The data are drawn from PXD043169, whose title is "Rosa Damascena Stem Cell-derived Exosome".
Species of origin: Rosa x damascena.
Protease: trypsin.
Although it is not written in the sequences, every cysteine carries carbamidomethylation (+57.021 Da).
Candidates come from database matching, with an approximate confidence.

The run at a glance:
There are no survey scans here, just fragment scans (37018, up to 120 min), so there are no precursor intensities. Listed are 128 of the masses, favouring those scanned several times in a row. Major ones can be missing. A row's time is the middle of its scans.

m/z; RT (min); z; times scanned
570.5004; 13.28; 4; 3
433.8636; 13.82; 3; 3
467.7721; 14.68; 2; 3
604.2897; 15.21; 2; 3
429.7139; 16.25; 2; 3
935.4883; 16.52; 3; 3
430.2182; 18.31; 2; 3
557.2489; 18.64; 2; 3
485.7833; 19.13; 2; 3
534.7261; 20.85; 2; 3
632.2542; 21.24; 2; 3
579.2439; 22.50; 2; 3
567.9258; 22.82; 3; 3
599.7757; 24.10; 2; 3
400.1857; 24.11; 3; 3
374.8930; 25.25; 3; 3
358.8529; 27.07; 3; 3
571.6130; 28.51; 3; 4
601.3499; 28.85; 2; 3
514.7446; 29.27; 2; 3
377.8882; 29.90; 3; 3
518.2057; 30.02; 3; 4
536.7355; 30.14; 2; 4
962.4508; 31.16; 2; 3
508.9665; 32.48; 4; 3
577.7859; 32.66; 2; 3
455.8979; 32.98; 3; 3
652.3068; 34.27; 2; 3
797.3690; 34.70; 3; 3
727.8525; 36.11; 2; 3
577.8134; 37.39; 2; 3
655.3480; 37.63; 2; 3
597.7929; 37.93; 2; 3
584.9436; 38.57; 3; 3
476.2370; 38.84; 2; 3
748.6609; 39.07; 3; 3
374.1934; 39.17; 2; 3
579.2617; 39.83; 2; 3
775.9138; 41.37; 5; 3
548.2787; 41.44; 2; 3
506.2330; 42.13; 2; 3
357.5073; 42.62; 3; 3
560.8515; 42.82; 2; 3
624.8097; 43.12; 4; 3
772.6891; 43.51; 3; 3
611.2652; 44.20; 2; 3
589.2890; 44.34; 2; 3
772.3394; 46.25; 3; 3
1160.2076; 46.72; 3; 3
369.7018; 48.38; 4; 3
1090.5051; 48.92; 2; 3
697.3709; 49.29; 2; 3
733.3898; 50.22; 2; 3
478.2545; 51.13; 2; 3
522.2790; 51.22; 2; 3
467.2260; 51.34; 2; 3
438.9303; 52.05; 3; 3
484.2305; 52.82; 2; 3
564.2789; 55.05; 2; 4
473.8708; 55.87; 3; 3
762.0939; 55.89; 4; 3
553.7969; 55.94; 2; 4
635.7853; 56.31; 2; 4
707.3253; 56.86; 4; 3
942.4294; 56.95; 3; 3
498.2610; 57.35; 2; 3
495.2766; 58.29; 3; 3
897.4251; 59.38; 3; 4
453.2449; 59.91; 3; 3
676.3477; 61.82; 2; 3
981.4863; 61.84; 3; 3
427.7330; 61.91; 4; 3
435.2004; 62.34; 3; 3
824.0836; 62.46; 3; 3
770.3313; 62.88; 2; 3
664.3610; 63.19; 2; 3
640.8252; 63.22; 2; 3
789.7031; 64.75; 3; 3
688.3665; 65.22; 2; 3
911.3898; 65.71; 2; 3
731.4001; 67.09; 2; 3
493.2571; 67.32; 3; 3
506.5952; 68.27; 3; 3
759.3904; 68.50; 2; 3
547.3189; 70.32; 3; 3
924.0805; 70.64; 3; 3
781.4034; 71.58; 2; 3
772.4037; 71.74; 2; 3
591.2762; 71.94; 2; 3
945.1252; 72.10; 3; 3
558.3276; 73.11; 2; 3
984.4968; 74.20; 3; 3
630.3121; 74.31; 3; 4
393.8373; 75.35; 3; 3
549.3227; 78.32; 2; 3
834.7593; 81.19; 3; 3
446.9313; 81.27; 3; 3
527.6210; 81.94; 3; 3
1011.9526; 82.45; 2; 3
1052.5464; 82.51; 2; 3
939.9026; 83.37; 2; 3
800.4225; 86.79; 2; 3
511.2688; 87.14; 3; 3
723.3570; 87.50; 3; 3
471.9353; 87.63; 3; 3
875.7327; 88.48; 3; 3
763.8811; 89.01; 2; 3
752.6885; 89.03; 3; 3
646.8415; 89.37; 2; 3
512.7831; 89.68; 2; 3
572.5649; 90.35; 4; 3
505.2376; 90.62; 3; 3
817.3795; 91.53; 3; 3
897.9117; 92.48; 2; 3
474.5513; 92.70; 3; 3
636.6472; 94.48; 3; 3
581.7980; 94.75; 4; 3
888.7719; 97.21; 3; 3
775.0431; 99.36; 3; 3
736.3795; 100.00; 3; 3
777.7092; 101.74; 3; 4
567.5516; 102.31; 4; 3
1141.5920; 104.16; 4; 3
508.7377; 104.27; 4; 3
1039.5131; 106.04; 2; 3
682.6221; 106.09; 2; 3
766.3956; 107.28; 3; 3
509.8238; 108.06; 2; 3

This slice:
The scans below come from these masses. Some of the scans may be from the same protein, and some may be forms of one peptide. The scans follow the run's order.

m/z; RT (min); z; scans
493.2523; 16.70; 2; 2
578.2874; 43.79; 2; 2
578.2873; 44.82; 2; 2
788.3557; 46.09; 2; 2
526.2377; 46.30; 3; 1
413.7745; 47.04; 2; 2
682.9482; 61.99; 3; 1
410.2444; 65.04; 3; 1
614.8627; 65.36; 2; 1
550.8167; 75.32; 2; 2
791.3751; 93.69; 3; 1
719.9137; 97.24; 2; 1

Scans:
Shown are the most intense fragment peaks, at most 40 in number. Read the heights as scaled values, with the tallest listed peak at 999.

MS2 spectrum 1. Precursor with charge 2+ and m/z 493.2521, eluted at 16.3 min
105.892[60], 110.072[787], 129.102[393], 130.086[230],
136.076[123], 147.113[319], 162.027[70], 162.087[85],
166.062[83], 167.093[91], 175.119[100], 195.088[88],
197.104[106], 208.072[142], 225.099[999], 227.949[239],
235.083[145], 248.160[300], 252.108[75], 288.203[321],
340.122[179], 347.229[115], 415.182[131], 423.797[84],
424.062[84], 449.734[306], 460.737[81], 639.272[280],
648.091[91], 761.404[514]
Peak labels: 147.113 -> y1 +K, 248.160 -> y2 +T, 347.229 -> y3 +V, 761.404 -> y7, 449.734 -> y8^2 +H, 225.099 -> b2 +SH, 340.122 -> b3 +D, 639.272 -> b6 +VAE, 129.102 -> y1-H2O, 130.086 -> y1-NH3, 197.104 -> a2, 415.182 -> int DVAE, 110.072 -> immonium H
Hits:
  SHDVAEVTK [almost certain, 99%]
Protein: Putative Blue (Type 1) copper binding protein (RchiOBHm_Chr2g0088011, A0A2P6RIS2, Rosa chinensis)

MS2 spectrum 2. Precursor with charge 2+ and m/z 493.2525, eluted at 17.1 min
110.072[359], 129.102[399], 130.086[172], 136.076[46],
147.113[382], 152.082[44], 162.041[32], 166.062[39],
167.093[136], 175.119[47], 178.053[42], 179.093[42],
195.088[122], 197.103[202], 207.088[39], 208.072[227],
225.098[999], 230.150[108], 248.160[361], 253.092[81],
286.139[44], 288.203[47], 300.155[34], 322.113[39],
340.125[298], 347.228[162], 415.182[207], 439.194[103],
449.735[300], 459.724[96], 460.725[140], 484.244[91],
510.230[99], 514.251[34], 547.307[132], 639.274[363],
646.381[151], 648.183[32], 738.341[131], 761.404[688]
Same precursor as scan 1. The peaks in common include that scan's b2, b3, b6, y1, y2, y3, y7 and y8^2.
Peak labels: 147.113 -> y1 +K, 248.160 -> y2 +T, 347.228 -> y3 +V, 547.307 -> y5 +AE, 646.381 -> y6 +V, 761.404 -> y7 +D, 449.735 -> y8^2 +H, 225.098 -> b2 +SH, 340.125 -> b3 +D, 439.194 -> b4 +V, 510.230 -> b5 +A, 639.274 -> b6 +E, 738.341 -> b7 +V, 129.102 -> y1-H2O, 130.086 -> y1-NH3, 230.150 -> y2-H2O, 207.088 -> b2-H2O, 322.113 -> b3-H2O, 197.103 -> a2, 484.244 -> precursor-H2O^2, 253.092 -> int HD, 286.139 -> int DVA, 300.155 -> int VAE, 415.182 -> int DVAE, 110.072 -> immonium H
Hits:
  SHDVAEVTK [almost certain, 99%]
Protein: Putative Blue (Type 1) copper binding protein (RchiOBHm_Chr2g0088011, A0A2P6RIS2, Rosa chinensis)

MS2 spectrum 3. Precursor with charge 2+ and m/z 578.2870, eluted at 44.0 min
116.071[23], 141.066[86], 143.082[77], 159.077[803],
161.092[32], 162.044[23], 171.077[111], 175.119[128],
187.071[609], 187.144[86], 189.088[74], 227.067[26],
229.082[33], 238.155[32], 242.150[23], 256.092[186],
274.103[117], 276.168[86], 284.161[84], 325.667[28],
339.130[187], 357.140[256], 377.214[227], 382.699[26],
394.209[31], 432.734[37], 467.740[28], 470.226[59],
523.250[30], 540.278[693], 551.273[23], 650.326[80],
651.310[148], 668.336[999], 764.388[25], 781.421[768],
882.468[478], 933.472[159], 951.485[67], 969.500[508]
Peak labels: 175.119 -> y1 +R, 276.168 -> y2 +T, 377.214 -> y3 +T, 540.278 -> y4 +Y, 668.336 -> y5 +Q, 781.421 -> y6 +L, 882.468 -> y7 +T, 969.500 -> y8 +S, 187.071 -> b2 +DA, 274.103 -> b3 +S, 523.250 -> y4-NH3, 650.326 -> y5-H2O, 651.310 -> y5-NH3, 325.667 -> y5-H2O^2, 764.388 -> y6-NH3, 382.699 -> y6-NH3^2, 432.734 -> y7-H2O^2, 951.485 -> y8-H2O, 256.092 -> b3-H2O, 357.140 -> b4-H2O, 470.226 -> b5-H2O, 159.077 -> a2, 161.092 -> int ST-CO, 171.077 -> int ST-H2O, 189.088 -> int ST, 242.150 -> int LQ
Hits:
  DASTLQYTTR [almost certain, 99%]
Protein: Putative nepenthesin (RchiOBHm_Chr6g0291301, A0A2P6PW24, Rosa chinensis)

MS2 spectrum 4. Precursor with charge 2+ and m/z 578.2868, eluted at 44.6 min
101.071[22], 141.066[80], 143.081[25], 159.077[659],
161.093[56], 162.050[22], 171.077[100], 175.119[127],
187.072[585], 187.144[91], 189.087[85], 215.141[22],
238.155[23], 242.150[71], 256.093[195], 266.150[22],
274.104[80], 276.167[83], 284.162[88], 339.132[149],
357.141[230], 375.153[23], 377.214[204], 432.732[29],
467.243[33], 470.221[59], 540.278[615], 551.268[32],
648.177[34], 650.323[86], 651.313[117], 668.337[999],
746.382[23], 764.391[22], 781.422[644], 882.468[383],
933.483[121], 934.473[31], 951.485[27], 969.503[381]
Same precursor as scan 3. Recurring here: scan 3's y1, y2, y3, y4, y5, y6, y7 and y8.
Peak labels: 175.119 -> y1 +R, 276.167 -> y2 +T, 377.214 -> y3 +T, 540.278 -> y4 +Y, 668.337 -> y5 +Q, 781.422 -> y6 +L, 882.468 -> y7 +T, 969.503 -> y8 +S, 187.072 -> b2 +DA, 274.104 -> b3 +S, 375.153 -> b4 +T, 650.323 -> y5-H2O, 651.313 -> y5-NH3, 764.391 -> y6-NH3, 432.732 -> y7-H2O^2, 951.485 -> y8-H2O, 256.093 -> b3-H2O, 357.141 -> b4-H2O, 470.221 -> b5-H2O, 159.077 -> a2, 161.093 -> int ST-CO, 171.077 -> int ST-H2O, 187.144 -> int TL-CO, 189.087 -> int ST, 215.141 -> int TL, 242.150 -> int LQ, 101.071 -> immonium Q
Hits:
  DASTLQYTTR [almost certain, 99%]
Protein: Putative nepenthesin (RchiOBHm_Chr6g0291301, A0A2P6PW24, Rosa chinensis)

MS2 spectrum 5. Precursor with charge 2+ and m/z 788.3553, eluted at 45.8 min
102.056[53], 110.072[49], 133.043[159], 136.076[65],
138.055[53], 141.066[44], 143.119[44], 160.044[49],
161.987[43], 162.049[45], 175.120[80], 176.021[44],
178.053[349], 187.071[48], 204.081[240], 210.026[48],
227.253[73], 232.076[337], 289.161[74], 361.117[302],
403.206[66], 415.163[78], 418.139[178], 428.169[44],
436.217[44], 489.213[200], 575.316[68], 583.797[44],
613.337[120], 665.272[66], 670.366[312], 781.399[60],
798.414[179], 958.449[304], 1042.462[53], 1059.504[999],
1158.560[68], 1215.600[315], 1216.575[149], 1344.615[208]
Peak labels: 175.120 -> y1 +R, 289.161 -> y2 +N, 403.206 -> y3 +N, 613.337 -> y5 +PL, 670.366 -> y6 +G, 798.414 -> y7 +Q, 958.449 -> y8 +C, 1059.504 -> y9 +T, 1158.560 -> y10 +V, 1215.600 -> y11 +G, 1344.615 -> y12 +E, 232.076 -> b2 +CA, 361.117 -> b3 +E, 418.139 -> b4 +G, 781.399 -> y7-NH3, 1042.462 -> y9-NH3, 133.043 -> a1, 204.081 -> a2, 187.071 -> int EG, 489.213 -> int VTCQ, 102.056 -> immonium E
Hits:
  CAEGVTCQGPLNNR [almost certain, 99%]
Protein: Laccase (RchiOBHm_Chr3g0464241, A0A2P6R9F2, Rosa chinensis)

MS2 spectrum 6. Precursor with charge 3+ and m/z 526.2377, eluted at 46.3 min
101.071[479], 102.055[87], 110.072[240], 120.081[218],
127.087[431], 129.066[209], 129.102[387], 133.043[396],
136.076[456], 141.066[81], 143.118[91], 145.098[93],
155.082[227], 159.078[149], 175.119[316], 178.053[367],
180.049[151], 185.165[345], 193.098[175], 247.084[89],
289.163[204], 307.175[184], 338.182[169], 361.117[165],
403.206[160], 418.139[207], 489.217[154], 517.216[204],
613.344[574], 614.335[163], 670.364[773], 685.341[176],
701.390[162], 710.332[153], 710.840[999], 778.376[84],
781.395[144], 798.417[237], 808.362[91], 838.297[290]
Peak labels: 175.119 -> y1 +R, 289.163 -> y2 +N, 403.206 -> y3 +N, 613.344 -> y5 +PL, 307.175 -> y5^2, 670.364 -> y6 +G, 798.417 -> y7 +Q, 361.117 -> b3 +CAE, 418.139 -> b4 +G, 517.216 -> b5 +V, 781.395 -> y7-NH3, 133.043 -> a1, 101.071 -> immonium Q, 102.055 -> immonium E
Hits:
  CAEGVTCQGPLNNR via the M+1 peak [almost certain, 99%]
Protein: Laccase (RchiOBHm_Chr3g0464241, A0A2P6R9F2, Rosa chinensis)

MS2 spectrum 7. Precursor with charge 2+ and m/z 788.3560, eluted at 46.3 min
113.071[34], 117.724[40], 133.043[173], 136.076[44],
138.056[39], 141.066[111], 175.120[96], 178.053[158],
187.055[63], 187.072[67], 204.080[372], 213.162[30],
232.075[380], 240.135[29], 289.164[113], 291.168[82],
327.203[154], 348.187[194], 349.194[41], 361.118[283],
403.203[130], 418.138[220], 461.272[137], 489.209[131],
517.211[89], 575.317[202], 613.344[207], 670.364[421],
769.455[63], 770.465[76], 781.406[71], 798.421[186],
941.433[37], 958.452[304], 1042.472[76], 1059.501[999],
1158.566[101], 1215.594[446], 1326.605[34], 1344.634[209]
The same precursor as scan 5. The peaks in common include that scan's y5, y6, y7, y8, y9, y10, y11 and y12.
Peak labels: 175.120 -> y1 +R, 289.164 -> y2 +N, 403.203 -> y3 +N, 613.344 -> y5 +PL, 670.364 -> y6 +G, 798.421 -> y7 +Q, 958.452 -> y8 +C, 1059.501 -> y9 +T, 1158.566 -> y10 +V, 1215.594 -> y11 +G, 1344.634 -> y12 +E, 232.075 -> b2 +CA, 361.118 -> b3 +E, 418.138 -> b4 +G, 517.211 -> b5 +V, 781.406 -> y7-NH3, 941.433 -> y8-NH3, 1042.472 -> y9-NH3, 1326.605 -> y12-H2O, 133.043 -> a1, 204.080 -> a2, 489.209 -> a5, 187.072 -> int EG
Hits:
  CAEGVTCQGPLNNR [almost certain, 99%]
Protein: Laccase (RchiOBHm_Chr3g0464241, A0A2P6R9F2, Rosa chinensis)

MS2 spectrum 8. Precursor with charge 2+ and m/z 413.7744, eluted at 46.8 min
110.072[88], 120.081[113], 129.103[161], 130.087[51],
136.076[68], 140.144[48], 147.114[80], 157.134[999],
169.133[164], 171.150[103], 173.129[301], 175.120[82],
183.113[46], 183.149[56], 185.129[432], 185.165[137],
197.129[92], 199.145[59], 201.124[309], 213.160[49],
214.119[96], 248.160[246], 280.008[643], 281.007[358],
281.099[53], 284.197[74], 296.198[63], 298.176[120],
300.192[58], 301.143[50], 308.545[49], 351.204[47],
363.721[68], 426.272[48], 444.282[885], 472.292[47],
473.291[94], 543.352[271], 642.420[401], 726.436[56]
Peak labels: 147.114 -> y1 +K, 248.160 -> y2 +T, 444.282 -> y4 +PV, 543.352 -> y5 +V, 642.420 -> y6 +V, 185.129 -> b2 +AL, 284.197 -> b3 +V, 129.103 -> y1-H2O, 130.087 -> y1-NH3, 426.272 -> y4-H2O, 157.134 -> a2, 169.133 -> int VP-CO, 171.150 -> int VV-CO, 173.129 -> int VT-CO, 183.113 -> int VT-H2O, 185.165 -> int LV-CO, 197.129 -> int VP, 199.145 -> int VV, 201.124 -> int VT, 213.160 -> int LV, 296.198 -> int VVP, 298.176 -> int PVT
Hits:
  ALVVPVTK [almost certain, 99%]
Protein: Putative nepenthesin (RchiOBHm_Chr6g0291301, A0A2P6PW24, Rosa chinensis)

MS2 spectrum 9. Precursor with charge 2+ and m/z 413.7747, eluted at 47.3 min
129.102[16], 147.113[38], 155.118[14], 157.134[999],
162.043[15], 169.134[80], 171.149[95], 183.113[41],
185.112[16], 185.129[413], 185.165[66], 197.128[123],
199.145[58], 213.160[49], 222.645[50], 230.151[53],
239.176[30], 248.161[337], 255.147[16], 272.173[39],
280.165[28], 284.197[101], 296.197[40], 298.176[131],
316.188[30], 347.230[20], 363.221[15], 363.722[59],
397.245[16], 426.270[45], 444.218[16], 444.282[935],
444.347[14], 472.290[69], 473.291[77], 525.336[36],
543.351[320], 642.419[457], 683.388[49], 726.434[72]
The same precursor as scan 8. Shared peaks include that scan's b2, b3, y1, y2, y4, y5 and y6.
Peak labels: 147.113 -> y1 +K, 248.161 -> y2 +T, 347.230 -> y3 +V, 444.282 -> y4 +P, 222.645 -> y4^2, 543.351 -> y5 +V, 642.419 -> y6 +V, 185.129 -> b2 +AL, 284.197 -> b3 +V, 129.102 -> y1-H2O, 230.151 -> y2-H2O, 426.270 -> y4-H2O, 525.336 -> y5-H2O, 157.134 -> a2, 169.134 -> int VP-CO, 171.149 -> int VV-CO, 185.165 -> int LV-CO, 197.128 -> int VP, 199.145 -> int VV, 213.160 -> int LV, 280.165 -> int PVT-H2O, 296.197 -> int VVP, 298.176 -> int PVT, 397.245 -> int VPVT
Hits:
  ALVVPVTK [almost certain, 99%]
Protein: Putative nepenthesin (RchiOBHm_Chr6g0291301, A0A2P6PW24, Rosa chinensis)

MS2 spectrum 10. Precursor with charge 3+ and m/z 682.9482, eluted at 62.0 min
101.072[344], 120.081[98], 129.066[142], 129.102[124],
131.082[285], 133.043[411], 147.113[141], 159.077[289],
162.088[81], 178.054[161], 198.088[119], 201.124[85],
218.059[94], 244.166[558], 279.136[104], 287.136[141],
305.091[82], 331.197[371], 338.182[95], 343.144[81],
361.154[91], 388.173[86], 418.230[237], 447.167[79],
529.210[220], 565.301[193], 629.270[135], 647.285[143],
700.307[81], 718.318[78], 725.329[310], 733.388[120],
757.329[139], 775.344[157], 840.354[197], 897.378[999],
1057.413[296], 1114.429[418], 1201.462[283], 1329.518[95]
Peak labels: 147.113 -> y1 +K, 244.166 -> y2 +P, 331.197 -> y3 +S, 418.230 -> y4 +S, 565.301 -> y5 +F, 725.329 -> y6 +C, 840.354 -> y7 +D, 897.378 -> y8 +G, 1057.413 -> y9 +C, 529.210 -> y9^2, 1114.429 -> y10 +G, 1201.462 -> y11 +S, 1329.518 -> y13 +GA, 757.329 -> y15^2 +LA, 159.077 -> b2 +SA, 287.136 -> b3 +Q, 447.167 -> b4 +C, 647.285 -> b6 +SL, 718.318 -> b7 +A, 775.344 -> b8 +G, 129.102 -> y1-H2O, 629.270 -> b6-H2O, 700.307 -> b7-H2O, 131.082 -> a2, 129.066 -> int AG, 201.124 -> int SL, 218.059 -> int GC, 305.091 -> int SGC, 343.144 -> int CSL-H2O, 361.154 -> int CSL, 101.072 -> immonium Q, 120.081 -> immonium F, 133.043 -> immonium C(cam)
Hits:
  SAQCSLAGASGCGDCFSSPK [almost certain, 99%]
Protein: Putative nepenthesin (RchiOBHm_Chr6g0291301, A0A2P6PW24, Rosa chinensis)

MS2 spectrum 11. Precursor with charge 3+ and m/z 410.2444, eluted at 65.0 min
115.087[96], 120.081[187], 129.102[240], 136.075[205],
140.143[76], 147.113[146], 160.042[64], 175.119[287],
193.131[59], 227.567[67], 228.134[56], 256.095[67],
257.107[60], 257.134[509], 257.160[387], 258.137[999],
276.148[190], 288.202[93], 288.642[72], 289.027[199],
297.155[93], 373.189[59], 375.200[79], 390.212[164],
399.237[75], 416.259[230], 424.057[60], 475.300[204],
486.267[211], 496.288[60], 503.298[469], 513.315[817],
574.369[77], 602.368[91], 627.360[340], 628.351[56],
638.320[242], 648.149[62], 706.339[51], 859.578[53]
Peak labels: 175.119 -> y1 +R, 288.202 -> y2 +I, 416.259 -> y3 +Q, 513.315 -> y4 +P, 257.160 -> y4^2, 627.360 -> y5 +N, 390.212 -> b3 +KFN, 503.298 -> b4 +L, 602.368 -> b5 +V, 399.237 -> y3-NH3, 496.288 -> y4-NH3, 373.189 -> b3-NH3, 486.267 -> b4-NH3, 475.300 -> a4, 574.369 -> a5, 228.134 -> int NL, 375.200 -> int FNL, 120.081 -> immonium F
Hits:
  KFNLVNPQIR [almost certain, 99%]
Protein: Laccase (RchiOBHm_Chr3g0464241, A0A2P6R9F2, Rosa chinensis)

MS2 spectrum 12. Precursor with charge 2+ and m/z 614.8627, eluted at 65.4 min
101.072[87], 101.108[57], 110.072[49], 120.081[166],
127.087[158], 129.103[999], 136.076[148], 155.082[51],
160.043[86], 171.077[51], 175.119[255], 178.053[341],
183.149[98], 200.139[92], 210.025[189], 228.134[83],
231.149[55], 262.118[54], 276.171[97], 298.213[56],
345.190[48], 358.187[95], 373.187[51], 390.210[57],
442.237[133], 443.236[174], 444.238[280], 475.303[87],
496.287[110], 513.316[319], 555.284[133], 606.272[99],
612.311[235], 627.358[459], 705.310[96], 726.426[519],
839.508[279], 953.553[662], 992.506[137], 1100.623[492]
The same neutral mass as scan 11, at another charge and at about the same time. Shared peaks include scan 11's b3, y1, y4 and y5.
Peak labels: 175.119 -> y1 +R, 513.316 -> y4 +PQI, 627.358 -> y5 +N, 726.426 -> y6 +V, 839.508 -> y7 +L, 953.553 -> y8 +N, 1100.623 -> y9 +F, 276.171 -> b2 +KF, 390.210 -> b3 +N, 496.287 -> y4-NH3, 373.187 -> b3-NH3, 101.108 -> a1, 200.139 -> int NL-CO, 228.134 -> int NL, 262.118 -> int FN, 101.072 -> immonium Q, 120.081 -> immonium F
Hits:
  KFNLVNPQIR [almost certain, 99%]
Protein: Laccase (RchiOBHm_Chr3g0464241, A0A2P6R9F2, Rosa chinensis)

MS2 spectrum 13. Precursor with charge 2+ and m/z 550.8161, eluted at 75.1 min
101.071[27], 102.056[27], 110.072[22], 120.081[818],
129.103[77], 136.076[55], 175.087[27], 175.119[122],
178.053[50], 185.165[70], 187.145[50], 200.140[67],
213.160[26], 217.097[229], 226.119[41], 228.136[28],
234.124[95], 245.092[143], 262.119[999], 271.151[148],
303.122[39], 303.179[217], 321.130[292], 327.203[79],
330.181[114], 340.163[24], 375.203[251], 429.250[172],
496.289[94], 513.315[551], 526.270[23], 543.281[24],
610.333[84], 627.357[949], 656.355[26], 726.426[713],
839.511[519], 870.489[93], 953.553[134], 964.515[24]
Relative to scan 12, this peptide measures about 128.09 Da lighter. Recurring here: that scan's y1, y4, y5, y6, y7 and y8. Shifted by that mass: scan 12's b3 to 262.119 (b2 here).
Peak labels: 175.119 -> y1 +R, 513.315 -> y4 +PQI, 627.357 -> y5 +N, 726.426 -> y6 +V, 839.511 -> y7 +L, 953.553 -> y8 +N, 262.119 -> b2 +FN, 375.203 -> b3 +L, 496.289 -> y4-NH3, 610.333 -> y5-NH3, 245.092 -> b2-NH3, 234.124 -> a2, 185.165 -> int LV-CO, 200.140 -> int NL-CO, 213.160 -> int LV, 226.119 -> int PQ, 228.136 -> int NL, 327.203 -> int NLV, 340.163 -> int NPQ, 101.071 -> immonium Q, 120.081 -> immonium F
Hits:
  FNLVNPQIR [almost certain, 99%]
Protein: Laccase (RchiOBHm_Chr3g0464241, A0A2P6R9F2, Rosa chinensis)

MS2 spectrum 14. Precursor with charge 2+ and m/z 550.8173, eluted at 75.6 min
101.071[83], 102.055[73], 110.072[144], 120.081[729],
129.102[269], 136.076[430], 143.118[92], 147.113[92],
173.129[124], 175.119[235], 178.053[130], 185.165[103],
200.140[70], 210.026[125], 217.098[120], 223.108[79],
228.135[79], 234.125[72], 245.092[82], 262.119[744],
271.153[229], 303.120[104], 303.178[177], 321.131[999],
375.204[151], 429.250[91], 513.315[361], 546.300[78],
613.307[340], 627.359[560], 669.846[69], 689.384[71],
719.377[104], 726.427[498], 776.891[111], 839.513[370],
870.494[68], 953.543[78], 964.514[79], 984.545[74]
The same precursor as scan 13. Recurring here: that scan's b2, b3, y1, y4, y5, y6 and y7.
Peak labels: 175.119 -> y1 +R, 513.315 -> y4 +PQI, 627.359 -> y5 +N, 726.427 -> y6 +V, 839.513 -> y7 +L, 262.119 -> b2 +FN, 375.204 -> b3 +L, 245.092 -> b2-NH3, 234.125 -> a2, 200.140 -> int NL-CO, 228.135 -> int NL, 101.071 -> immonium Q, 120.081 -> immonium F
Hits:
  FNLVNPQIR [almost certain, 99%]
Protein: Laccase (RchiOBHm_Chr3g0464241, A0A2P6R9F2, Rosa chinensis)

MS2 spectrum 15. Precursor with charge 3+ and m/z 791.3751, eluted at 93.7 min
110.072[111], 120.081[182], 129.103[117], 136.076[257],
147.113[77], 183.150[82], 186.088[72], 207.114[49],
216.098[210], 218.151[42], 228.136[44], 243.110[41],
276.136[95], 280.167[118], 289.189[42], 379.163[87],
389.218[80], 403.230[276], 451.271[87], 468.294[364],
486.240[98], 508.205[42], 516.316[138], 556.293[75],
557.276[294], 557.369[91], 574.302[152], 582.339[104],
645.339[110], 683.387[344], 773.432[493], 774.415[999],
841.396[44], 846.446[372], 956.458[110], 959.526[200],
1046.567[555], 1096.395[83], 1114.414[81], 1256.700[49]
Peak labels: 468.294 -> y4, 582.339 -> y5 +N, 683.387 -> y6 +T, 846.446 -> y7 +Y, 959.526 -> y8 +L, 1046.567 -> y9 +S, 1256.700 -> y11 +PL, 216.098 -> b2 +TN, 379.163 -> b3 +Y, 508.205 -> b4 +E, 1114.414 -> b10, 451.271 -> y4-NH3, 1096.395 -> b10-H2O, 136.076 -> immonium Y
Hits:
  TNYESCGTSNPLSLYTNPPVR via the M+2 peak [almost certain, 99%]
Protein: Putative Blue (Type 1) copper binding protein (RchiOBHm_Chr2g0088011, A0A2P6RIS2, Rosa chinensis)

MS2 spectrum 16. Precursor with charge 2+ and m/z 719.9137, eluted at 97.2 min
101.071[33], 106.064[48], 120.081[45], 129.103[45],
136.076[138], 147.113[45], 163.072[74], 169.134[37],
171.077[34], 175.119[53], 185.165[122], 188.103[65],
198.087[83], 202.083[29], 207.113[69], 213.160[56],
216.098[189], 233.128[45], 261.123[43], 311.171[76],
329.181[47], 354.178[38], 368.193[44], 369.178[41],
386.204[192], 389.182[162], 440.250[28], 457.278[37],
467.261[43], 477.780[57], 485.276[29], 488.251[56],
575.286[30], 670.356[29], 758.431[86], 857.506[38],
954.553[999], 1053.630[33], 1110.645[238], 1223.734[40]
Peak labels: 175.119 -> y1 +R, 758.431 -> y7, 857.506 -> y8 +V, 954.553 -> y9 +P, 477.780 -> y9^2, 1053.630 -> y10 +V, 1110.645 -> y11 +G, 1223.734 -> y12 +I, 216.098 -> b2 +NT, 329.181 -> b3 +I, 386.204 -> b4 +G, 485.276 -> b5 +V, 198.087 -> b2-H2O, 311.171 -> b3-H2O, 368.193 -> b4-H2O, 369.178 -> b4-NH3, 467.261 -> b5-H2O, 188.103 -> a2, 457.278 -> a5, 185.165 -> int VI-CO, 213.160 -> int VI
Hits:
  NTIGVPVGGWAVIR [almost certain, 99%]
Protein: Laccase (RchiOBHm_Chr3g0464241, A0A2P6R9F2, Rosa chinensis)

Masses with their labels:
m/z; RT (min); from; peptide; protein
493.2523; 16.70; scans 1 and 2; SHDVAEVTK; Putative Blue (Type 1) copper binding protein (A0A2P6RIS2)
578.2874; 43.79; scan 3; DASTLQYTTR; Putative nepenthesin (A0A2P6PW24)
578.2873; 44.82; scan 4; DASTLQYTTR; Putative nepenthesin (A0A2P6PW24)
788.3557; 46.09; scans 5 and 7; CAEGVTCQGPLNNR; Laccase (A0A2P6R9F2)
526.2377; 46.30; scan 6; CAEGVTCQGPLNNR via the M+1 peak; Laccase (A0A2P6R9F2)
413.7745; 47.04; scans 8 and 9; ALVVPVTK; Putative nepenthesin (A0A2P6PW24)
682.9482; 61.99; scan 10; SAQCSLAGASGCGDCFSSPK; Putative nepenthesin (A0A2P6PW24)
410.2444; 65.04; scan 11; KFNLVNPQIR; Laccase (A0A2P6R9F2)
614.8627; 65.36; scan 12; KFNLVNPQIR; Laccase (A0A2P6R9F2)
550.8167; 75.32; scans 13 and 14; FNLVNPQIR; Laccase (A0A2P6R9F2)
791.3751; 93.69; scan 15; TNYESCGTSNPLSLYTNPPVR via the M+2 peak; Putative Blue (Type 1) copper binding protein (A0A2P6RIS2)
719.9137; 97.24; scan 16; NTIGVPVGGWAVIR; Laccase (A0A2P6R9F2)

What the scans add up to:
- Scans 1, 2 and 15: 2 peptides of Putative Blue (Type 1) copper binding protein (RchiOBHm_Chr2g0088011, A0A2P6RIS2, Rosa chinensis). These scans cover residues 215-244 of its 355 residues.
- Scans 3, 4, 8, 9 and 10: 3 peptides of Putative nepenthesin (RchiOBHm_Chr6g0291301, A0A2P6PW24, Rosa chinensis). These scans cover residues 32-49 and 90-109 of its 439 residues.
- Scans 5, 6, 7, 11, 12, 13, 14 and 16: 4 peptides of Laccase (RchiOBHm_Chr3g0464241, A0A2P6R9F2, Rosa chinensis). These scans cover residues 365-378 and 493-516 of its 565 residues.